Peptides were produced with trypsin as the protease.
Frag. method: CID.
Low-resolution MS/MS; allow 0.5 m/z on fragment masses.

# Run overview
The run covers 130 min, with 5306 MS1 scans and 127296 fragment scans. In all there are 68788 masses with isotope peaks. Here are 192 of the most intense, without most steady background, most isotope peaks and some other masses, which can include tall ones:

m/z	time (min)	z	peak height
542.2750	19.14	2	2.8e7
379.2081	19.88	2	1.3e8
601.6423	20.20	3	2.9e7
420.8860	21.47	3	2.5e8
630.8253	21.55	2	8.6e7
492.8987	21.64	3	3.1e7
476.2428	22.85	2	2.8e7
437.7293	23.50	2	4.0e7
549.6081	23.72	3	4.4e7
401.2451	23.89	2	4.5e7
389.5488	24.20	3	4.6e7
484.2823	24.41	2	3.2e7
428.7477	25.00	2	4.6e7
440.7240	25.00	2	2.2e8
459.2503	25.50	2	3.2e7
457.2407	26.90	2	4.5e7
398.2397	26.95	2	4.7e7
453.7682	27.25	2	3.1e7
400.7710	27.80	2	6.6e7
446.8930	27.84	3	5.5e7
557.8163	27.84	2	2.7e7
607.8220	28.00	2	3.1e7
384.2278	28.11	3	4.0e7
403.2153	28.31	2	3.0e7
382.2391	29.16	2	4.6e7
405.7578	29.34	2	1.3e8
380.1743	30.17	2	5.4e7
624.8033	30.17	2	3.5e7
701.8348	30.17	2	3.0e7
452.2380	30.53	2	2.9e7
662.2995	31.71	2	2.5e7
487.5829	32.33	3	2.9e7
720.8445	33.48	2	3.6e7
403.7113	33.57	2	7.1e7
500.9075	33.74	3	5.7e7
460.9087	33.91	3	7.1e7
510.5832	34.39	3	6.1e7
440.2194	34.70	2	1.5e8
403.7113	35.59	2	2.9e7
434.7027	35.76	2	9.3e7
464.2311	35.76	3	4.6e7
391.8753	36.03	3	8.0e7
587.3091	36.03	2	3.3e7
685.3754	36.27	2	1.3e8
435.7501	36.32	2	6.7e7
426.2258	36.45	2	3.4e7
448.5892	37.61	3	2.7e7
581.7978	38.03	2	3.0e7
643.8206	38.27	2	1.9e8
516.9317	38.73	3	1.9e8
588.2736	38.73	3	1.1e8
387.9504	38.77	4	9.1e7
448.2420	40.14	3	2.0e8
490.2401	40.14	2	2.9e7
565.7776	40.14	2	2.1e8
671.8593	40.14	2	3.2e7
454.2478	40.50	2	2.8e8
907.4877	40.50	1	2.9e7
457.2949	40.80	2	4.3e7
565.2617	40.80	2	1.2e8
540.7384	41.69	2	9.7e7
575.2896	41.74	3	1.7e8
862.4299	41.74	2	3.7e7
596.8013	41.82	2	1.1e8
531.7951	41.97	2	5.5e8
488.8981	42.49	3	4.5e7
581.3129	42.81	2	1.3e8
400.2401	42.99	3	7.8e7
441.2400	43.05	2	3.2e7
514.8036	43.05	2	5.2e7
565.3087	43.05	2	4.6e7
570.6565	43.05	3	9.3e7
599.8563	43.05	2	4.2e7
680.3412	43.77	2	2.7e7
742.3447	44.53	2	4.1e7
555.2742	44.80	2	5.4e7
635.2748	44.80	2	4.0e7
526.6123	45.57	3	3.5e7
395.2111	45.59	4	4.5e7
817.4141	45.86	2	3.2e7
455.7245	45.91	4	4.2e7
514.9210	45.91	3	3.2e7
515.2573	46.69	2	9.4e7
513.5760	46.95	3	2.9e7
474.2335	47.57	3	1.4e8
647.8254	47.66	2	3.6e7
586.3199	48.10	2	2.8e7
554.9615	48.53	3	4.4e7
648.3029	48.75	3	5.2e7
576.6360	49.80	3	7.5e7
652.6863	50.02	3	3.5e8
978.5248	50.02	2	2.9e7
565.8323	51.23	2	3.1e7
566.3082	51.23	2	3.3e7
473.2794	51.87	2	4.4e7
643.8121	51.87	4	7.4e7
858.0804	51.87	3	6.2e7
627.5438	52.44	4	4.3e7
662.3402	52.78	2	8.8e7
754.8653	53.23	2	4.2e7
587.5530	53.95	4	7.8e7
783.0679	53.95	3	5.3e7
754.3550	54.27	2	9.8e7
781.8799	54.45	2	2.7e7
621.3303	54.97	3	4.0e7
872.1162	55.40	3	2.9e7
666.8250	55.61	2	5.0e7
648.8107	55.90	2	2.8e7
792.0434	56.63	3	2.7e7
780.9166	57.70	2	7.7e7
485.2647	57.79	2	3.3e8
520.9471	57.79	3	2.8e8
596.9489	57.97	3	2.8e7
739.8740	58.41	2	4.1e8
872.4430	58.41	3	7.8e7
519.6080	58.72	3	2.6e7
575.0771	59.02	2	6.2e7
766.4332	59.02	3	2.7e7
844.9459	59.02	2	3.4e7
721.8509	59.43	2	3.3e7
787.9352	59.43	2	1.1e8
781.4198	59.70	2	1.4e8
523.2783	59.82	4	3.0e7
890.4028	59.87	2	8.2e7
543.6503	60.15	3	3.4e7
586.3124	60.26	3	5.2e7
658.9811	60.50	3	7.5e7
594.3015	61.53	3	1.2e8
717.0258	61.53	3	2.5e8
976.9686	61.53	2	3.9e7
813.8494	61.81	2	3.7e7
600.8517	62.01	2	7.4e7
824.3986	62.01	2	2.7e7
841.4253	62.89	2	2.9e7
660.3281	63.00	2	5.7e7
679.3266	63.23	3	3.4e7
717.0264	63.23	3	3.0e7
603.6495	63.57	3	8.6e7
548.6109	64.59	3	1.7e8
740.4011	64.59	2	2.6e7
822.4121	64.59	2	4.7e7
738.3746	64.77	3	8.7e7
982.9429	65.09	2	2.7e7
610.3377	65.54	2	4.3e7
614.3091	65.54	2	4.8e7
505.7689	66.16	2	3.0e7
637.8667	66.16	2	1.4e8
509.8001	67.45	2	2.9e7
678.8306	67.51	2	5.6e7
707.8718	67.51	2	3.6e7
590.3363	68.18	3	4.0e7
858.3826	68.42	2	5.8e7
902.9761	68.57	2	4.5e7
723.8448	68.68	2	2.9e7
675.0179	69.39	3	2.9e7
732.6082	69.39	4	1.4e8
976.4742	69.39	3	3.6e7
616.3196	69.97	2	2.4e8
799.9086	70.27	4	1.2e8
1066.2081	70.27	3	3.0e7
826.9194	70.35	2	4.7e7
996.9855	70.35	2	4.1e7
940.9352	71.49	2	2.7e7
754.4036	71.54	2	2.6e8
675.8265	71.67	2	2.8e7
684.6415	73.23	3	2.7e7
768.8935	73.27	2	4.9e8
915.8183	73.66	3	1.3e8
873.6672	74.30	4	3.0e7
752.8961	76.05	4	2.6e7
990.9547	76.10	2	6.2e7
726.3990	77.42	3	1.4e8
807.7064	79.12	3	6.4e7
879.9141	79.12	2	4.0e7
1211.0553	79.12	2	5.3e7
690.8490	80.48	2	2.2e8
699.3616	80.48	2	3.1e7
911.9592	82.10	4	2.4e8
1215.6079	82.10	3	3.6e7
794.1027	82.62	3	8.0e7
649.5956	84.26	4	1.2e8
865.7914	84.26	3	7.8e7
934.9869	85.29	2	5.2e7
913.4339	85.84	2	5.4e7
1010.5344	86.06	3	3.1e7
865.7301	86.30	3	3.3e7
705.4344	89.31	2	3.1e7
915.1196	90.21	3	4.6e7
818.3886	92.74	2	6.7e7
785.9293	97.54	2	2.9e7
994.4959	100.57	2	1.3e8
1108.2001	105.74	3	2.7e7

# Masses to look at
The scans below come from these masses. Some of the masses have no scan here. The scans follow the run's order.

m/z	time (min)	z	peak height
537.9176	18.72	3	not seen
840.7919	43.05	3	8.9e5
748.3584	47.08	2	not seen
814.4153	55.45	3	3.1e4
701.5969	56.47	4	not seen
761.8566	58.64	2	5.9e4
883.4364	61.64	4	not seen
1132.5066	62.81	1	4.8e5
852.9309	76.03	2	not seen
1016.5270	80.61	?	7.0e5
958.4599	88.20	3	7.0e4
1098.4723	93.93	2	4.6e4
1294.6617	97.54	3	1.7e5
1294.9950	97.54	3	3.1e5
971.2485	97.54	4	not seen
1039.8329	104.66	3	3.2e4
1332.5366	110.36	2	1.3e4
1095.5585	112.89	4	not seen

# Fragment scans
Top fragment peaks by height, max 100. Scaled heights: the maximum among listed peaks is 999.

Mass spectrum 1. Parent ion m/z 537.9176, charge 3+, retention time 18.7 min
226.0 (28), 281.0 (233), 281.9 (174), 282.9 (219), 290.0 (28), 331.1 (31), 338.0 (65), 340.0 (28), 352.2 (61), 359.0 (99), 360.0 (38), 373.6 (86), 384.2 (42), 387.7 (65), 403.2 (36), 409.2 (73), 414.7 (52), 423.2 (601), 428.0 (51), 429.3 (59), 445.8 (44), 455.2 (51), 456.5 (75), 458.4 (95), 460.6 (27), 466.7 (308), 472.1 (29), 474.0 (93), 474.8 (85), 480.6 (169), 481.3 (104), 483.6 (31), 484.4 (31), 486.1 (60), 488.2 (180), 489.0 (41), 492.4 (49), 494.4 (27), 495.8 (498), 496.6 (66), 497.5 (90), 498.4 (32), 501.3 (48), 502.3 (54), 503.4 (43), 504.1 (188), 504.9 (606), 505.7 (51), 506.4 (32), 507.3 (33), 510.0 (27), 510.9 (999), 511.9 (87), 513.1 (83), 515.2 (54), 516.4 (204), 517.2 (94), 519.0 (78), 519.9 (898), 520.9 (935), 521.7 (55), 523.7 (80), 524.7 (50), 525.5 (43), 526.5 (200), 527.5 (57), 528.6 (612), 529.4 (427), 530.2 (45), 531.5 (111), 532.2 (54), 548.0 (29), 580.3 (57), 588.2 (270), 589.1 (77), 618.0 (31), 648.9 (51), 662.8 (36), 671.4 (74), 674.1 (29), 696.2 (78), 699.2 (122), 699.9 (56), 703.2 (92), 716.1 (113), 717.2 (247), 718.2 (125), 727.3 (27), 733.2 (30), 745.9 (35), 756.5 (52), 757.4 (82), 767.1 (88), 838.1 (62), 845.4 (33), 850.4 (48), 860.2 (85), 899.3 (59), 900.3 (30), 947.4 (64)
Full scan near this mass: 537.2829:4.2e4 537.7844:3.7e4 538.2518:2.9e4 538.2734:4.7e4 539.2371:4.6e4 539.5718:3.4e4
Possible identities:
1. VDTHIHAAAC[Carbamidomethyl]M[Oxidation]NQK | 0.90
Peak identities:
m/z 423.2: b8²⁺
m/z 466.7: y12³⁺
m/z 504.9: y13³⁺
m/z 523.7: y9²⁺
m/z 699.2: y12²⁺
m/z 703.2: b6
m/z 767.1: y6
m/z 845.4: b8

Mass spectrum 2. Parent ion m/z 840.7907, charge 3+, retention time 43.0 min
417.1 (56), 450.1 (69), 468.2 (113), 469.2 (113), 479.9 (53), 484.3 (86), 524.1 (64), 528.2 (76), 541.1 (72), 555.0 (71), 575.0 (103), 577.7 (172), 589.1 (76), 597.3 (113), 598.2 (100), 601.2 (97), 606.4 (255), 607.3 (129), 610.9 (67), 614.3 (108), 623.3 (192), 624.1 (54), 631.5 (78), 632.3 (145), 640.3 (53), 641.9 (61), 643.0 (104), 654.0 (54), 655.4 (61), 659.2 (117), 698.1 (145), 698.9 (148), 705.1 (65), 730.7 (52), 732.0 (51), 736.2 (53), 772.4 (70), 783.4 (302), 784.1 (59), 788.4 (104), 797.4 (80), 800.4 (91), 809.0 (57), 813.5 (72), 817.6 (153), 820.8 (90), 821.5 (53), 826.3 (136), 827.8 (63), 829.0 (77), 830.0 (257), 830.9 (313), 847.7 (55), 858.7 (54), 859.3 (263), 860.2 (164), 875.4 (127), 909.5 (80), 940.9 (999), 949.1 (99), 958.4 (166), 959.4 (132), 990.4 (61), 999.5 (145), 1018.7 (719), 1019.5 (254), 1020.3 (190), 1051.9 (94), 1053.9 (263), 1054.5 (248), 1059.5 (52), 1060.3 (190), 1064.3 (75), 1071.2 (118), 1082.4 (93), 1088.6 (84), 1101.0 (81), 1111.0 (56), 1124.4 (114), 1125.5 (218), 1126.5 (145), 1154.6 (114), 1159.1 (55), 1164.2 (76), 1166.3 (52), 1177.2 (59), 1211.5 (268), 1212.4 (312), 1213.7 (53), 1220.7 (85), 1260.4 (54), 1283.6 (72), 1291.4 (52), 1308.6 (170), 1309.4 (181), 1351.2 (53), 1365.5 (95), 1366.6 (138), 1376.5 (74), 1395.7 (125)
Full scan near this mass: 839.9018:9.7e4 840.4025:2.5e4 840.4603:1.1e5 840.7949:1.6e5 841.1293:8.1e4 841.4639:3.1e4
Possible identities:
1. AVNQAGVGKPSDLAGPVVAETRPGTK with an M+1 precursor | 0.90
Peak identities:
m/z 484.3: b5
m/z 524.1: b6-NH3
m/z 541.1: b6
m/z 577.7: y11²⁺
m/z 606.4: y12²⁺
m/z 623.3: b7-NH3
m/z 640.3: b7
m/z 641.9: y13²⁺
m/z 659.2: y6
m/z 732.0: b16²⁺
m/z 788.4: y7
m/z 830.9: b18²⁺
m/z 859.3: y8
m/z 860.2: y8 isotope
m/z 940.9: y19²⁺
m/z 958.4: y9
m/z 1018.7: y21²⁺
m/z 1053.9: y22²⁺
m/z 1059.5: b22²⁺
m/z 1124.4: b12
m/z 1154.6: y11
m/z 1211.5: y12
m/z 1308.6: b14
m/z 1365.5: b15
m/z 1395.7: y14

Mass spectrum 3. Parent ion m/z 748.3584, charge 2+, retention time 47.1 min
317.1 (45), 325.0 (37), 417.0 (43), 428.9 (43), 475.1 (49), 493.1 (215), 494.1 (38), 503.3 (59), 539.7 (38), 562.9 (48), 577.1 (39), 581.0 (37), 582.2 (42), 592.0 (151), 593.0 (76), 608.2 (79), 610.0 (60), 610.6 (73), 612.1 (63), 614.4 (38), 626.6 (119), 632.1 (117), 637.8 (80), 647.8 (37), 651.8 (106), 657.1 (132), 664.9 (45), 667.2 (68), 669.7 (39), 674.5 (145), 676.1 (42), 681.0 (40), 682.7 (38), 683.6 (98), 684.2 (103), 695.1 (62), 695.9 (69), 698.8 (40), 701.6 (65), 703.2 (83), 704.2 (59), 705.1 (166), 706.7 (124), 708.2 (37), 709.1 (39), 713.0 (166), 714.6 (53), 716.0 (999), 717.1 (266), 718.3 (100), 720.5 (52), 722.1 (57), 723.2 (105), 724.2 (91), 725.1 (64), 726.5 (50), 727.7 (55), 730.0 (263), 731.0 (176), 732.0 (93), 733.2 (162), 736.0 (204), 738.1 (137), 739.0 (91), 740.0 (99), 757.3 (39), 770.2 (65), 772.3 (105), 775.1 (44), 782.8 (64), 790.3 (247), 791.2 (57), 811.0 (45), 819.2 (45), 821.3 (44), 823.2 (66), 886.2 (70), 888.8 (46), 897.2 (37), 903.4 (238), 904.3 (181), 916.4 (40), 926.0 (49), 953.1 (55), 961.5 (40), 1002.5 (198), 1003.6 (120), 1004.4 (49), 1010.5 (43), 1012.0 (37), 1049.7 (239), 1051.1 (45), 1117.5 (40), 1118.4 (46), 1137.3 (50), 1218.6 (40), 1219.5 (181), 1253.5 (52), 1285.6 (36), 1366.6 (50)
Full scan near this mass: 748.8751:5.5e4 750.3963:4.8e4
Possible identities:
1. YLGLYNDPN[Deamidated]SNPK | 0.40
2. YLGLYNDPNSN[Deamidated]PK | 0.35
Localization is not certain.
Peak identities (top candidate):
m/z 657.1: y6
m/z 772.3: y7
m/z 821.3: b7-H2O
m/z 886.2: y8
m/z 1049.7: y9
m/z 1219.5: y11

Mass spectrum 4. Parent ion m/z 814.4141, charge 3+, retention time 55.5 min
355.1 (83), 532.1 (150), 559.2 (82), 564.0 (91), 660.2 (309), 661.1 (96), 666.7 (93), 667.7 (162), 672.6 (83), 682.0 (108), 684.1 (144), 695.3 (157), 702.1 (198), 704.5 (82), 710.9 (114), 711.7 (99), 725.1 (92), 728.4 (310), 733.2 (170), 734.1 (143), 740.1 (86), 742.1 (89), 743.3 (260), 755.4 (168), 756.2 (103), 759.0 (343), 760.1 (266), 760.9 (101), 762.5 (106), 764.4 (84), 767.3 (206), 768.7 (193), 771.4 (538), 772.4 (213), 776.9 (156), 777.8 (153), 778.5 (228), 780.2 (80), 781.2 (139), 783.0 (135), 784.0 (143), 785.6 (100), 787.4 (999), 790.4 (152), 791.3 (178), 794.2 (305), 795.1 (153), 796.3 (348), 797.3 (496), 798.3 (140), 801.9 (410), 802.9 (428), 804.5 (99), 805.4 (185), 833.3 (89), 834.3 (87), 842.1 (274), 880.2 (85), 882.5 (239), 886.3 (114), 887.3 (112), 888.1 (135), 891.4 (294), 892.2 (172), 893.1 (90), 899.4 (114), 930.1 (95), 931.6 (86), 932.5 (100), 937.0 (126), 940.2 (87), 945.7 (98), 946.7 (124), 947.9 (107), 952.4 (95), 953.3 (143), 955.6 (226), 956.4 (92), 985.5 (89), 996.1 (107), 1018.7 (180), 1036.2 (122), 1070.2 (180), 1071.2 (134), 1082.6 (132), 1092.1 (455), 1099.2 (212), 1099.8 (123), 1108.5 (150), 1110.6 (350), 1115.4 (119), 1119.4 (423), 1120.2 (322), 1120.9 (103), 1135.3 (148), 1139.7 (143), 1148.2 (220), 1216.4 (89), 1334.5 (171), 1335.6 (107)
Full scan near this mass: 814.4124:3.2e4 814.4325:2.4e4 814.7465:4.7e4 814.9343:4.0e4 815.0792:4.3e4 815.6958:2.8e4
Possible identities:
1. ILSVEKEDAGTYTFQVQNN[Deamidated]VGK | 0.45
2. ILSVEKEDAGTYTFQVQN[Deamidated]NVGK | 0.45
Localization is not certain.
Peak identities (top candidate):
m/z 532.1: y5
m/z 660.2: y6
m/z 661.1: y6 isotope
m/z 704.5: b13²⁺
m/z 764.4: y14²⁺
m/z 842.1: b15²⁺
m/z 891.4: b16²⁺
m/z 955.6: b17²⁺
m/z 985.5: b9
m/z 1070.2: b19²⁺
m/z 1110.6: b20-H2O²⁺
m/z 1119.4: b20²⁺
m/z 1148.2: b21²⁺

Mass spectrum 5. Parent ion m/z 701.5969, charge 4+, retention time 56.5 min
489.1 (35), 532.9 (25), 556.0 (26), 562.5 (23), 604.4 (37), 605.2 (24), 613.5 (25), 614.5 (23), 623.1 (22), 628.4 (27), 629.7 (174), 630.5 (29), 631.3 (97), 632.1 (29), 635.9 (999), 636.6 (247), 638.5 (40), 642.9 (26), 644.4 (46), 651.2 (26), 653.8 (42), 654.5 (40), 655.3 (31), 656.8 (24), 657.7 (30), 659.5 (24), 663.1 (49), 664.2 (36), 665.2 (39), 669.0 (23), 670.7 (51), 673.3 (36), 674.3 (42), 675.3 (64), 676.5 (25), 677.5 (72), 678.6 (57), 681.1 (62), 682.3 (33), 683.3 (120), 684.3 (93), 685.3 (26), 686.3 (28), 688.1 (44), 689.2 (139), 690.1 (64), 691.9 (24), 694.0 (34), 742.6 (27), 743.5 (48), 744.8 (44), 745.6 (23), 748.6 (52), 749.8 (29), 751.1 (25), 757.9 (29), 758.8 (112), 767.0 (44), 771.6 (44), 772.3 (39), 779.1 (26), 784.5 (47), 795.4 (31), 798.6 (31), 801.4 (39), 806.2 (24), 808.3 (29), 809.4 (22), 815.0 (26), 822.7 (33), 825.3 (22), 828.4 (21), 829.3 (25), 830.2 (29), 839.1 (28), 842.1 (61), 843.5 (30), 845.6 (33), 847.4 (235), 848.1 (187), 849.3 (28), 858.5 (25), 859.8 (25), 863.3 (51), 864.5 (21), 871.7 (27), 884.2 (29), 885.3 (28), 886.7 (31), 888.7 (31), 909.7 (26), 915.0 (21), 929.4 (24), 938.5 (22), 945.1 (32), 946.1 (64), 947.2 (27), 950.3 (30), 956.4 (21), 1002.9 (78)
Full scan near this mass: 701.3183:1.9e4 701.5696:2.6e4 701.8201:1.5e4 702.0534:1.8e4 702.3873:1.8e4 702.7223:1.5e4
Possible identities:
1. ILDGMFAVC[Carbamidomethyl]GVPDSKFRTIC[Carbamidomethyl]SSVDK with an M+1 precursor | 0.65
Peak identities:
m/z 631.3: b12²⁺
m/z 758.8: y20³⁺
m/z 847.4: b8
m/z 848.1: b23³⁺

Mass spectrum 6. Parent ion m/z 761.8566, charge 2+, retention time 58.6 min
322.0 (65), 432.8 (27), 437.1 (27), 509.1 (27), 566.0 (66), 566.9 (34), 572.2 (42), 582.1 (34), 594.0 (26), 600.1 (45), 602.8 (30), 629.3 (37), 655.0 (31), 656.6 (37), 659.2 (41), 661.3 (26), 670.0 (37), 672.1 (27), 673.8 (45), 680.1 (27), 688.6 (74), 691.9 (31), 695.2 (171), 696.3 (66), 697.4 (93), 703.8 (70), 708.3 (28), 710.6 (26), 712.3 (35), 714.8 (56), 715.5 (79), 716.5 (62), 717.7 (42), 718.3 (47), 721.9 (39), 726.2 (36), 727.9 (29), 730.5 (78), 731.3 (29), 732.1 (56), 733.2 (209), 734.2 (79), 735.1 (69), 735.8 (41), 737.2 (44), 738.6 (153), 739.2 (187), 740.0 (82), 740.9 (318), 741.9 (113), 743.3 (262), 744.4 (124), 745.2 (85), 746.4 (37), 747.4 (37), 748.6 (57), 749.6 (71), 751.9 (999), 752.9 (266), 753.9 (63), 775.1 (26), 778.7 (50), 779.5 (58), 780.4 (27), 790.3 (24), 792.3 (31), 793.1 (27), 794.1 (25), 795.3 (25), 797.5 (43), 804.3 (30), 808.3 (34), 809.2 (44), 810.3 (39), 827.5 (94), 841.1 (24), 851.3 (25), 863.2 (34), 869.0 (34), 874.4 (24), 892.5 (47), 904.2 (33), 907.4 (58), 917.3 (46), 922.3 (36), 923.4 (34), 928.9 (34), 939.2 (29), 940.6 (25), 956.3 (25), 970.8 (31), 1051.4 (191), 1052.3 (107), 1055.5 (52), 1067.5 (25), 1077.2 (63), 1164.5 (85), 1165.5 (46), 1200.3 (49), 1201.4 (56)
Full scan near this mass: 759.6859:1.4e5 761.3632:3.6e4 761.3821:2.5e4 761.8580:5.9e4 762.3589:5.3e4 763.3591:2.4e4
Possible identities:
1. AGTQIEN[Deamidated]IEEDFR | 0.20
2. AGTQIENIEEDFR with an M+1 precursor | 0.15
3. AGTQ[Deamidated]IENIEEDFR | 0.05
Peak identities (top candidate):
m/z 322.0: y2
m/z 437.1: y3
m/z 600.1: b6
m/z 695.2: y5
m/z 696.3: y5 isotope
m/z 790.3: y6-H2O
m/z 808.3: y6
m/z 1201.4: b11

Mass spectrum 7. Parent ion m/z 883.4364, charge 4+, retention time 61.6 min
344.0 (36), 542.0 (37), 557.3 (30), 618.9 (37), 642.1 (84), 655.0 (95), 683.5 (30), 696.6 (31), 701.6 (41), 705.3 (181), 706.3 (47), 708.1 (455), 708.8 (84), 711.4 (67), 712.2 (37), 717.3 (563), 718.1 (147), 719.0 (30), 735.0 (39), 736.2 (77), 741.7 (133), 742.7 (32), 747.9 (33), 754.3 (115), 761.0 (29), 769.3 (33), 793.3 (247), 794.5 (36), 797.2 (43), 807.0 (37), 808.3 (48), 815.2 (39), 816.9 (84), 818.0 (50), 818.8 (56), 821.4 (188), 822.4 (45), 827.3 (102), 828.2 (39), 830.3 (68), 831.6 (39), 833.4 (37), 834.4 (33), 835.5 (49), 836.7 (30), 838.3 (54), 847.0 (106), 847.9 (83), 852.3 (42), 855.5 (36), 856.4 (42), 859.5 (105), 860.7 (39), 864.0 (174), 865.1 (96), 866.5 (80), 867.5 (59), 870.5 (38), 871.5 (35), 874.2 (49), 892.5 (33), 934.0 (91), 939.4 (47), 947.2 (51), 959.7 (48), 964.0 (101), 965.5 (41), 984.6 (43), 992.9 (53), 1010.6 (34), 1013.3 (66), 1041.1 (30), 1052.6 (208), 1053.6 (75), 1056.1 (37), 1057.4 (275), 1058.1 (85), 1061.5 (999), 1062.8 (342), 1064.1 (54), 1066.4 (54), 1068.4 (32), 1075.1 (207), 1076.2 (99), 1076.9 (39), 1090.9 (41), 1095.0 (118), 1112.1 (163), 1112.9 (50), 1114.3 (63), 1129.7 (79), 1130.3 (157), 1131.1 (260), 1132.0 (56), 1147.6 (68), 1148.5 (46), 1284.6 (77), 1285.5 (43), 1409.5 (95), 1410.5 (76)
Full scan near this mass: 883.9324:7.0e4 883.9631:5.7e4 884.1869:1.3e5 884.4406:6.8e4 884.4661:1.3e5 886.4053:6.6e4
Possible identities:
1. VMLPNSPEALGQATPGTSSGPGASSGPGGDHSELIVR | 0.99
Peak identities:
m/z 642.1: b6
m/z 655.0: b13²⁺
m/z 708.1: y23³⁺
m/z 741.7: y15²⁺ or y24³⁺
m/z 827.3: y27³⁺
m/z 835.5: y7-H2O
m/z 847.0: y18²⁺
m/z 934.0: y20²⁺
m/z 964.0: y31³⁺
m/z 984.6: y21²⁺
m/z 1052.6: b10
m/z 1053.6: b10 isotope
m/z 1061.5: y23²⁺ or b23²⁺
m/z 1112.1: y24²⁺
m/z 1147.6: y25²⁺
m/z 1409.5: b14
m/z 1410.5: b14 isotope

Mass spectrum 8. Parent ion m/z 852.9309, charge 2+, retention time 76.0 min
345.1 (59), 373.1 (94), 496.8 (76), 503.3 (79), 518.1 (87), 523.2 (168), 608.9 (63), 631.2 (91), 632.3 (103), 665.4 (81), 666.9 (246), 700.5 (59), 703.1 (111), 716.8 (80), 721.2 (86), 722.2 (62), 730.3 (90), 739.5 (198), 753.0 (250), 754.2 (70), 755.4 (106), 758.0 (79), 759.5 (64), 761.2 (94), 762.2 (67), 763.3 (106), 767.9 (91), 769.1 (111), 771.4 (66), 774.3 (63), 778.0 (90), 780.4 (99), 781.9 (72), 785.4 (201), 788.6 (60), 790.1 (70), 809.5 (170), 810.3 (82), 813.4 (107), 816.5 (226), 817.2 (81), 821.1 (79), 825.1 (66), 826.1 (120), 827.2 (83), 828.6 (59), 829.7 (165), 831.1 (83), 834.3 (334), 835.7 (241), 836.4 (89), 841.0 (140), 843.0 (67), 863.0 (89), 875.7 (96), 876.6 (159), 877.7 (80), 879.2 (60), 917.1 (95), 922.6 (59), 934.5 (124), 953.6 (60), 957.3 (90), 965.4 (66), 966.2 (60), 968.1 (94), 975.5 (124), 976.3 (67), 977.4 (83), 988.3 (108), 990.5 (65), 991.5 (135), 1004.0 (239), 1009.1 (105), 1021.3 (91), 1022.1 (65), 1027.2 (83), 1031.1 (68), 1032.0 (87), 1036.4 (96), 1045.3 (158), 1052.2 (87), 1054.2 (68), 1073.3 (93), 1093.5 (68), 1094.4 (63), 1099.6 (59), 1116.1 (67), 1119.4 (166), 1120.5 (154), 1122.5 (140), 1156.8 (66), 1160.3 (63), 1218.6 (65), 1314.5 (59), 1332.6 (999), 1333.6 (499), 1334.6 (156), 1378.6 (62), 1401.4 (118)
Possible identities:
1. SPGMPLFDVEEGVLSK | 0.90
Peak identities:
m/z 345.1: a4
m/z 373.1: b4
m/z 503.3: y5
m/z 632.3: y6
m/z 666.9: y12²⁺
m/z 730.3: b7
m/z 761.2: y7 or y14²⁺
m/z 809.5: y15²⁺
m/z 975.5: y9
m/z 976.3: y9 isotope
m/z 1073.3: b10
m/z 1122.5: y10
m/z 1218.6: y11-NH3
m/z 1314.5: y12-H2O
m/z 1332.6: y12
m/z 1333.6: y12 isotope

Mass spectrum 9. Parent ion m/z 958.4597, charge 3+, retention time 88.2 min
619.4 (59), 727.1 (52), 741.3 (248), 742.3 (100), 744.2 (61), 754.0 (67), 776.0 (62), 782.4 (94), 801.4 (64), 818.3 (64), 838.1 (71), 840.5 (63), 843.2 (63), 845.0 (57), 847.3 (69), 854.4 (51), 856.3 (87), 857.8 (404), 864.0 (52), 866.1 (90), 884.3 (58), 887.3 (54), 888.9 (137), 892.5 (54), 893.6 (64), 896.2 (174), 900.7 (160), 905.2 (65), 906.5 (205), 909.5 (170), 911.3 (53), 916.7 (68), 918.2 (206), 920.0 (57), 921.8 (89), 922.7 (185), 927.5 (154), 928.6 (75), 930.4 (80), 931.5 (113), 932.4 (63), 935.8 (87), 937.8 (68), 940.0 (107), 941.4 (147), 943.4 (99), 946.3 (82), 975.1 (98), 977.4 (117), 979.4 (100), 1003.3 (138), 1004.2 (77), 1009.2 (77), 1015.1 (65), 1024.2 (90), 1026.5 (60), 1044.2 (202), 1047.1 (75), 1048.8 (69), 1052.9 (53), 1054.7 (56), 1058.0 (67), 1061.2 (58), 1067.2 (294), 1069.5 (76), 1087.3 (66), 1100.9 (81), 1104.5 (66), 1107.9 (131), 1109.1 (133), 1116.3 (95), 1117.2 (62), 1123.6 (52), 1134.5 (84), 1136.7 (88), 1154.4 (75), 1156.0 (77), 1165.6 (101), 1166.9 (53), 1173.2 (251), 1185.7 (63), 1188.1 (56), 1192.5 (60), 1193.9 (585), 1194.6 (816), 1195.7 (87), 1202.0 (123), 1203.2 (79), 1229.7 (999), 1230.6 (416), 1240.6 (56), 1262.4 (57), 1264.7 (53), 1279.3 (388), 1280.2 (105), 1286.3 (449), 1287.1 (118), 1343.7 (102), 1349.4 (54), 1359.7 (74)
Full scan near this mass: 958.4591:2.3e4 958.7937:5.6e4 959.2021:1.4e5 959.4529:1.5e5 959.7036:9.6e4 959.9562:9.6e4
Possible identities:
1. VGC[Carbamidomethyl]VAGDEESYTVFKDLFDPIIQDR | 0.99
Peak identities:
m/z 741.3: y6
m/z 742.3: y6 isotope
m/z 754.0: y12²⁺
m/z 856.3: y7
m/z 935.8: y15²⁺ or b17²⁺
m/z 979.4: y16²⁺
m/z 1003.3: y8
m/z 1004.2: y8 isotope
m/z 1067.2: b19²⁺
m/z 1165.6: y19²⁺
m/z 1193.9: y20²⁺
m/z 1229.7: y21²⁺
m/z 1279.3: y22²⁺

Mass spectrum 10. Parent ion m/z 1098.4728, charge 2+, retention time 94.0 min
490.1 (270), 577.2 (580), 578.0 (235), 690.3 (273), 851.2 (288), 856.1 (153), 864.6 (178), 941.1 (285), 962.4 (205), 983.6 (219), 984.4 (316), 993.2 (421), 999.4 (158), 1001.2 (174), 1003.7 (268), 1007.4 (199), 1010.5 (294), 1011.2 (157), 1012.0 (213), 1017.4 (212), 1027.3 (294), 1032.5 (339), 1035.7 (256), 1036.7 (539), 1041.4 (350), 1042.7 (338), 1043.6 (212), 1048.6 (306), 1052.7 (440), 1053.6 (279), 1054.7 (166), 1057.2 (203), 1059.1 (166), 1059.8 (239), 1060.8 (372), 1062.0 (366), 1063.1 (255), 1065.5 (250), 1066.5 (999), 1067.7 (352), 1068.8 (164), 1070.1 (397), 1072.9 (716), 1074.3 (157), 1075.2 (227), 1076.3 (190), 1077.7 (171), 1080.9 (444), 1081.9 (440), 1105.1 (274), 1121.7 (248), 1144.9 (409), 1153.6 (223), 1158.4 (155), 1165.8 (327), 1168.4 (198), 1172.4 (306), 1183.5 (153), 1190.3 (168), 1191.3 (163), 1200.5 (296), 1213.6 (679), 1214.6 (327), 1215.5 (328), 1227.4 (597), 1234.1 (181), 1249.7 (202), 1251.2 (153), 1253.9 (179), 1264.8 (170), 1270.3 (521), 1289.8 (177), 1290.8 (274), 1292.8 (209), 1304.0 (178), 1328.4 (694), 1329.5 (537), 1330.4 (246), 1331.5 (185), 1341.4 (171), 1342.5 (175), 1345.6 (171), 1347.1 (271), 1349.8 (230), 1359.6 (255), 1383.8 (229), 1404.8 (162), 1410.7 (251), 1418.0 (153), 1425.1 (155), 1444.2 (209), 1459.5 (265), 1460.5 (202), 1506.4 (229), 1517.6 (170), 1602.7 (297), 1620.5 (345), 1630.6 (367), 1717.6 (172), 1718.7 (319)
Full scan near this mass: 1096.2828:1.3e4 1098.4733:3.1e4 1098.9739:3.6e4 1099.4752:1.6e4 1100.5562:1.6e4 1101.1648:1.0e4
Possible identities:
1. YADESGNMDFDNFISCLVR | 0.99
Peak identities:
m/z 490.1: y4
m/z 577.2: y5
m/z 578.0: y5 isotope
m/z 690.3: y6
m/z 851.2: b8-NH3
m/z 1066.5: y9
m/z 1067.7: y9 isotope
m/z 1213.6: y10
m/z 1214.6: y10 isotope
m/z 1227.4: b11-H2O
m/z 1328.4: y11
m/z 1329.5: y11 isotope
m/z 1341.4: b12-H2O
m/z 1342.5: b12-NH3
m/z 1459.5: y12
m/z 1460.5: y12 isotope
m/z 1506.4: b13
m/z 1630.6: y14
m/z 1717.6: y15

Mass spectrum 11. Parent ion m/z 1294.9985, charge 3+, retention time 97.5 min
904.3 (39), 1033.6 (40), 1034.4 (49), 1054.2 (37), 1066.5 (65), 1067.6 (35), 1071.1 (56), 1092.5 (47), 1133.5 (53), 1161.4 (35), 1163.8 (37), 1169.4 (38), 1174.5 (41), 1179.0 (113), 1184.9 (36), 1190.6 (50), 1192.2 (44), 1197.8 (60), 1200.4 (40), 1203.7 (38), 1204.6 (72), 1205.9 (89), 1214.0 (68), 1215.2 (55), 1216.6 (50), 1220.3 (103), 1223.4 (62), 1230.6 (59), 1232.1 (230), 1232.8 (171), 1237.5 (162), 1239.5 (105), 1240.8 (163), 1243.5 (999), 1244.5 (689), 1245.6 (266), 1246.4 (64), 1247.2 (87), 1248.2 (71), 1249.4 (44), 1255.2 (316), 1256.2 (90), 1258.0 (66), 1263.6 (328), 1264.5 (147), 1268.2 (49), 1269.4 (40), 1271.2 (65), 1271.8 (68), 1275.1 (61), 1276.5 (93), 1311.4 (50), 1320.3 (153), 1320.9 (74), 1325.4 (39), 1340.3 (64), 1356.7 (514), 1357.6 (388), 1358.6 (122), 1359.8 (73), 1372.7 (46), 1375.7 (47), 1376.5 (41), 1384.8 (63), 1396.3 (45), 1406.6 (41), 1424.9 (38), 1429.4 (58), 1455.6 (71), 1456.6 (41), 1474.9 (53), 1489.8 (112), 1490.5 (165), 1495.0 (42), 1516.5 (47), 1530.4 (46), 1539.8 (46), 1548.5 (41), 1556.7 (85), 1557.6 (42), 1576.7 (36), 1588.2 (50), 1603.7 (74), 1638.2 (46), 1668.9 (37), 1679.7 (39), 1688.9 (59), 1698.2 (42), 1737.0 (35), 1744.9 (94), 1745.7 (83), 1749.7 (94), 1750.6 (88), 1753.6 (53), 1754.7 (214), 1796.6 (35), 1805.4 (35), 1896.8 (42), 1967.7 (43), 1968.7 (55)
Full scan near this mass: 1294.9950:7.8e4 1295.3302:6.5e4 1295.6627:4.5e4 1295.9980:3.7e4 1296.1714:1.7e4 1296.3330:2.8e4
Possible identities:
1. DSEDVYNLKNPTLFIFAENDTVIPLEQVSTLTQK with an M+1 precursor | 0.90
Peak identities:
m/z 904.3: y8
m/z 1033.6: y9
m/z 1214.0: b21²⁺
m/z 1243.5: y11
m/z 1244.5: y11 isotope
m/z 1263.6: b22²⁺
m/z 1320.3: b23²⁺
m/z 1356.7: y12
m/z 1357.6: y12 isotope
m/z 1455.6: y13
m/z 1456.6: y13 isotope
m/z 1489.8: b13 or b26²⁺
m/z 1530.4: y27²⁺
m/z 1556.7: y14
m/z 1557.6: y14 isotope
m/z 1668.9: y29²⁺
m/z 1744.9: b31-H2O²⁺
m/z 1749.7: b15
m/z 1750.6: b15 isotope
m/z 1896.8: b16

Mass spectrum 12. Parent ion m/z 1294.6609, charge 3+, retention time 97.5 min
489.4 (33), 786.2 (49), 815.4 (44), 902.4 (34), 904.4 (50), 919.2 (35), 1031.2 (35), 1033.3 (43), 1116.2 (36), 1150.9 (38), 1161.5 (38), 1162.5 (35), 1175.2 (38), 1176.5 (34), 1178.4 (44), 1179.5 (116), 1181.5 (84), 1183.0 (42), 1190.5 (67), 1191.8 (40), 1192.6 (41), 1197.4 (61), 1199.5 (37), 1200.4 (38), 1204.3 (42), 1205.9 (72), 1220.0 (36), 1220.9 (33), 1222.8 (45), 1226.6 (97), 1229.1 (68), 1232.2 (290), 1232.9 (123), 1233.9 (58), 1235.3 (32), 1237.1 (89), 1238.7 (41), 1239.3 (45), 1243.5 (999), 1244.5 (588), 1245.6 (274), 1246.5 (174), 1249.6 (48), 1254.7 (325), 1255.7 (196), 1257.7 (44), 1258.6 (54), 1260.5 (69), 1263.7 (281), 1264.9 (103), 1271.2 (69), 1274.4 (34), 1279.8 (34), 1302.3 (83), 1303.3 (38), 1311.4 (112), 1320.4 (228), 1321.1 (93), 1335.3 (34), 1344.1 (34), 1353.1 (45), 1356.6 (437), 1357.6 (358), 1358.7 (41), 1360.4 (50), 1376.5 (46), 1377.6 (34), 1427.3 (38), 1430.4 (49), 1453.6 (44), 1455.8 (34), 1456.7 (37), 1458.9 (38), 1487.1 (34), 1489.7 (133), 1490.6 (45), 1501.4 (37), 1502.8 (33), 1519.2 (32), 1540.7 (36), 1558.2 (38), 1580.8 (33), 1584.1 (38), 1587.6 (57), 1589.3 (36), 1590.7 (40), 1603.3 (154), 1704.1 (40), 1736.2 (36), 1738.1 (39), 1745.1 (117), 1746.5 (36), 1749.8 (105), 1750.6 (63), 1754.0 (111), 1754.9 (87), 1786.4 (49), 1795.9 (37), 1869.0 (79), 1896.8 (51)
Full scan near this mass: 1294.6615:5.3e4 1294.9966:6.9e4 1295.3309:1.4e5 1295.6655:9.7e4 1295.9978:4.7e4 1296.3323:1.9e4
Possible identities:
1. DSEDVYNLKNPTLFIFAENDTVIPLEQVSTLTQK | 0.90
Peak identities:
m/z 489.4: y4
m/z 904.4: y8
m/z 1178.4: b10
m/z 1226.6: y11-NH3
m/z 1243.5: y11
m/z 1244.5: y11 isotope
m/z 1254.7: b22-H2O²⁺
m/z 1263.7: b22²⁺
m/z 1311.4: b23-H2O²⁺ or b23-NH3²⁺
m/z 1320.4: b23²⁺
m/z 1356.6: y12
m/z 1357.6: y12 isotope
m/z 1376.5: b12
m/z 1377.6: b12 isotope
m/z 1455.8: y13
m/z 1456.7: y13 isotope
m/z 1489.7: b13 or b26²⁺
m/z 1603.3: b28²⁺
m/z 1745.1: b31-H2O²⁺
m/z 1749.8: b15
m/z 1750.6: b15 isotope
m/z 1754.0: b31²⁺
m/z 1896.8: b16

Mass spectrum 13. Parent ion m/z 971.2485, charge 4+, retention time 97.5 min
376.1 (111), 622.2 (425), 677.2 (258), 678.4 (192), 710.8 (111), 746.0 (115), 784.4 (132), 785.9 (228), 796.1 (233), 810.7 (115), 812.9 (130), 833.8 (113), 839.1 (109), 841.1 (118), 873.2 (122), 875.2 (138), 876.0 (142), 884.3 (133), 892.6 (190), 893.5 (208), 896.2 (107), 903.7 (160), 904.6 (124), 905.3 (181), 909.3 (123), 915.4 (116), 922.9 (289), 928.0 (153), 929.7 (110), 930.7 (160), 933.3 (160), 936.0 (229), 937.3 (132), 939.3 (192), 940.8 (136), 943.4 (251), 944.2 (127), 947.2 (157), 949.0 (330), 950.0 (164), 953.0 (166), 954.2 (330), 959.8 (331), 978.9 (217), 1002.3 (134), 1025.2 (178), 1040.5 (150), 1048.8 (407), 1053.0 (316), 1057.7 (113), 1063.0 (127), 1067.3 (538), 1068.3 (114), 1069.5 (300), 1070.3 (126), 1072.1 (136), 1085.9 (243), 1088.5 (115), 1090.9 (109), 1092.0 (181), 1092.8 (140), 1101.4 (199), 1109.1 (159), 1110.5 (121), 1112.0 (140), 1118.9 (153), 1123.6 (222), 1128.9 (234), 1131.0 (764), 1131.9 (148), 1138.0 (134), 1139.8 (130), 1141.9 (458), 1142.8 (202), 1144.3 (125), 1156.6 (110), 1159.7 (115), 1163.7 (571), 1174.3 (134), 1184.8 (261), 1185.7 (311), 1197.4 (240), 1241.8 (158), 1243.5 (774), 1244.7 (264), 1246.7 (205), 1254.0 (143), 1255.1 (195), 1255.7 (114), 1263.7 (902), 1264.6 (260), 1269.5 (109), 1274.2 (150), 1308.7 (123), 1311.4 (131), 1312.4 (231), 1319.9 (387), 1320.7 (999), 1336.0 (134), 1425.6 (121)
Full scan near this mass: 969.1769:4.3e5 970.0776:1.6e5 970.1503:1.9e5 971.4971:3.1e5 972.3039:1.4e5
The same neutral mass as scan 12, in a different charge state and at about the same time. Shared peaks include that scan's b22²⁺, b23²⁺ and y11.
Possible identities:
1. DSEDVYNLKNPTLFIFAENDTVIPLEQVSTLTQK | 0.90
Peak identities:
m/z 376.1: y3
m/z 677.2: y6
m/z 949.0: b16²⁺
m/z 1048.8: b18²⁺
m/z 1067.3: y19²⁺
m/z 1123.6: y20²⁺
m/z 1163.7: b20²⁺
m/z 1197.4: y21²⁺
m/z 1243.5: y11
m/z 1244.7: y11 isotope
m/z 1254.0: y22²⁺
m/z 1263.7: b22²⁺
m/z 1319.9: b23²⁺

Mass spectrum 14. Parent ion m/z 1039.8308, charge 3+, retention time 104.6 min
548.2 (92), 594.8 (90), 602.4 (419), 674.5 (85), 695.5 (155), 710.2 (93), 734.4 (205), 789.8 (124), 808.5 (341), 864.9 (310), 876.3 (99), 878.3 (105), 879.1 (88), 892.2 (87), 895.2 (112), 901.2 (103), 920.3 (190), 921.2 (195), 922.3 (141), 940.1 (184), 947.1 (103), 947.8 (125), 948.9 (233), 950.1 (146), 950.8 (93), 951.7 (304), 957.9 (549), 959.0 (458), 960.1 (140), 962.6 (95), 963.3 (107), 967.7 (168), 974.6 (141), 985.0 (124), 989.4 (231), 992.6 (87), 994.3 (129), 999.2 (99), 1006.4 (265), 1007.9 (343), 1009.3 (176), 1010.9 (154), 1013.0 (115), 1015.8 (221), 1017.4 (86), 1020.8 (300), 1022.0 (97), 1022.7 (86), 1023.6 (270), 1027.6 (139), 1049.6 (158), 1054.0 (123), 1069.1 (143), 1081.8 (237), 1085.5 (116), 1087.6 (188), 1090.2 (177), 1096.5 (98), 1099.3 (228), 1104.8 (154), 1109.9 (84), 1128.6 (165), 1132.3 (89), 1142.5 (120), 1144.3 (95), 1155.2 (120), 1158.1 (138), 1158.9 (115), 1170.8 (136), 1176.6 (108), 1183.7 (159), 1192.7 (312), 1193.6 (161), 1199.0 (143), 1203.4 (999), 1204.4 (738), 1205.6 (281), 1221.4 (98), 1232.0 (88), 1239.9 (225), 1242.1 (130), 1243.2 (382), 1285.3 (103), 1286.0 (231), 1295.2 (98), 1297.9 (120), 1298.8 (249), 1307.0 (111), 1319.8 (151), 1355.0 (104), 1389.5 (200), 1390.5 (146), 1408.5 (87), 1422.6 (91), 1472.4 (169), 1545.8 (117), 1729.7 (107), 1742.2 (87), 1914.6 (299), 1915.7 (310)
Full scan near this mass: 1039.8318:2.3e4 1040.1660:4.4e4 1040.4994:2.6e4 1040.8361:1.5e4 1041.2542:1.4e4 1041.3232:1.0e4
Possible identities:
1. LAMFILDDHDTDLDLWPWWGEPIYR | 0.90
Peak identities:
m/z 548.2: y4
m/z 602.4: y9²⁺
m/z 695.5: y10²⁺
m/z 734.4: y6
m/z 808.5: b14²⁺
m/z 864.9: b15²⁺
m/z 920.3: y7
m/z 957.9: b16²⁺
m/z 1183.7: b19-H2O²⁺
m/z 1192.7: b19²⁺
m/z 1203.4: y9
m/z 1204.4: y9 isotope
m/z 1221.4: b20²⁺
m/z 1286.0: b21²⁺
m/z 1389.5: y10
m/z 1390.5: y10 isotope
m/z 1472.4: b24²⁺

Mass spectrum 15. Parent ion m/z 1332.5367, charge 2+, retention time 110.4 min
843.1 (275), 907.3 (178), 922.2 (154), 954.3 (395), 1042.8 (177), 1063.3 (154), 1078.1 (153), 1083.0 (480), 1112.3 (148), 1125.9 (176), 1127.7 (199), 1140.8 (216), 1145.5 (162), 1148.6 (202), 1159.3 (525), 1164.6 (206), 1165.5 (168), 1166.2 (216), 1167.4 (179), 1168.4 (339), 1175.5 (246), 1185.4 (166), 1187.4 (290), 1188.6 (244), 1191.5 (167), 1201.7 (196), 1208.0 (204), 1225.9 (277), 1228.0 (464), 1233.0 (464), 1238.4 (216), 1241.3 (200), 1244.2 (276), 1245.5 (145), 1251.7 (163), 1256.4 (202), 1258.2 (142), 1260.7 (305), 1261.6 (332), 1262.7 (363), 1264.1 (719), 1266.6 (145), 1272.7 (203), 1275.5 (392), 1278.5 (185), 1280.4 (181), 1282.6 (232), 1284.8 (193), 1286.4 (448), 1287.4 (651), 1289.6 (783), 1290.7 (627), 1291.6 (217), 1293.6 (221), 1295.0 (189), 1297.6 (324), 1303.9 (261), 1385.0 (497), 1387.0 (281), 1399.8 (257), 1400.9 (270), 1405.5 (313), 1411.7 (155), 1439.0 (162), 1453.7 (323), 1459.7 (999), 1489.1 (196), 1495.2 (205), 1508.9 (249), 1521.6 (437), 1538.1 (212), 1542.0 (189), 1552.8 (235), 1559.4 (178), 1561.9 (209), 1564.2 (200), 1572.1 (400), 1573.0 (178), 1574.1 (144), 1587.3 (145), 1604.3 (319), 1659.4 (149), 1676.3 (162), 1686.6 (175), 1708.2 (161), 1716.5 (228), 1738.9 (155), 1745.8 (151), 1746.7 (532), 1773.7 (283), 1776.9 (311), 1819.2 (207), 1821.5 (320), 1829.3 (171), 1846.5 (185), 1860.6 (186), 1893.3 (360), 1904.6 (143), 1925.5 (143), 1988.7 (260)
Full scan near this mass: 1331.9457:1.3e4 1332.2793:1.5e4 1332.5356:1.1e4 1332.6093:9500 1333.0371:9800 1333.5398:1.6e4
Possible identities:
1. [Gln->pyro-Glu]-QTGDDDEVDDFEDFVFGHFFGDK | 0.60
Peak identities:
m/z 843.1: b8
m/z 954.3: y8
m/z 1083.0: y18²⁺
m/z 1140.8: y19²⁺
m/z 1821.5: y15

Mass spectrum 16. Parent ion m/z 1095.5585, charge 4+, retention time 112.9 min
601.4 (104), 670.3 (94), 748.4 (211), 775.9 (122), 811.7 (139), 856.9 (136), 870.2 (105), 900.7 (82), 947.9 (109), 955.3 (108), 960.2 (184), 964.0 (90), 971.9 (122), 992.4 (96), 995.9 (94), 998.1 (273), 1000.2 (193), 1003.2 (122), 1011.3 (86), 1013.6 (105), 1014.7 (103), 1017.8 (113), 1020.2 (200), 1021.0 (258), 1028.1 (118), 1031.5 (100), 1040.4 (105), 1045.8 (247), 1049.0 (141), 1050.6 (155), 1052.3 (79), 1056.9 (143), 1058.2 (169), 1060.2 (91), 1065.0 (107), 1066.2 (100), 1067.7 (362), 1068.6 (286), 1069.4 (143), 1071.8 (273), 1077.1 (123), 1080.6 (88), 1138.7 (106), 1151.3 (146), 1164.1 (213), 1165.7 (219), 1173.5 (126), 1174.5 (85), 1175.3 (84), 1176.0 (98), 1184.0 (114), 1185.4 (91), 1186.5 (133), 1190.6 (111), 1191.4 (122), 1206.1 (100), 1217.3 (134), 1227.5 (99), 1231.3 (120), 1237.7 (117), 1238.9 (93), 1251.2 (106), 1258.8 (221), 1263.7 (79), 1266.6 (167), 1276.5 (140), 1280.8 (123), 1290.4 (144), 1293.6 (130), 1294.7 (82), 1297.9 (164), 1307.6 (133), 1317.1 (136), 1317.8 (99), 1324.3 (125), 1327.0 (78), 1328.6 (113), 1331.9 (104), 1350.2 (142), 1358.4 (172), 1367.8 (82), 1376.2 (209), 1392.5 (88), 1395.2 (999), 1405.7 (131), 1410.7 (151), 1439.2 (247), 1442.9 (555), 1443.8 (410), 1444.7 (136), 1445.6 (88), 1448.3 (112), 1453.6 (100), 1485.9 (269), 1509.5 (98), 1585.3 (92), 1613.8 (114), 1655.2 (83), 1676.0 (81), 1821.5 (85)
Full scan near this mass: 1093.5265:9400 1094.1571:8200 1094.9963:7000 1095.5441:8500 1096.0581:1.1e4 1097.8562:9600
Possible identities:
1. MDALAFLQGLLGTEPAEAFHPHLPTLLPPVMAC[Carbamidomethyl]VADPFYK with an M+1 precursor | 0.40
Peak identities:
m/z 960.2: y17²⁺
m/z 1052.3: y9-H2O
m/z 1173.5: b11
m/z 1174.5: b11 isotope
m/z 1442.9: b27²⁺
m/z 1655.2: b31²⁺

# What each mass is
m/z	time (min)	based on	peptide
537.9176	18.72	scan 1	VDTHIHAAAC[Carbamidomethyl]M[Oxidation]NQK
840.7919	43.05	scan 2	AVNQAGVGKPSDLAGPVVAETRPGTK with an M+1 precursor
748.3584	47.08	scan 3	YLGLYNDPN[Deamidated]SNPK (only a guess)
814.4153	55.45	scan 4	ILSVEKEDAGTYTFQVQNN[Deamidated]VGK (site uncertain)
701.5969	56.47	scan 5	ILDGMFAVC[Carbamidomethyl]GVPDSKFRTIC[Carbamidomethyl]SSVDK with an M+1 precursor (uncertain)
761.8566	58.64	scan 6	AGTQIEN[Deamidated]IEEDFR (only a guess)
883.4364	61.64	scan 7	VMLPNSPEALGQATPGTSSGPGASSGPGGDHSELIVR
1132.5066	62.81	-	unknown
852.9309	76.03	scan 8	SPGMPLFDVEEGVLSK
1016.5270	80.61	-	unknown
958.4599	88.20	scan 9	VGC[Carbamidomethyl]VAGDEESYTVFKDLFDPIIQDR
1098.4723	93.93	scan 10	YADESGNMDFDNFISCLVR
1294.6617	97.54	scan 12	DSEDVYNLKNPTLFIFAENDTVIPLEQVSTLTQK
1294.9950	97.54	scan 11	DSEDVYNLKNPTLFIFAENDTVIPLEQVSTLTQK with an M+1 precursor
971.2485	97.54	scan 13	DSEDVYNLKNPTLFIFAENDTVIPLEQVSTLTQK
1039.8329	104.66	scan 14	LAMFILDDHDTDLDLWPWWGEPIYR
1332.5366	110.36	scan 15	[Gln->pyro-Glu]-QTGDDDEVDDFEDFVFGHFFGDK (uncertain)
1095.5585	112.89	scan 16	MDALAFLQGLLGTEPAEAFHPHLPTLLPPVMAC[Carbamidomethyl]VADPFYK with an M+1 precursor (only a guess)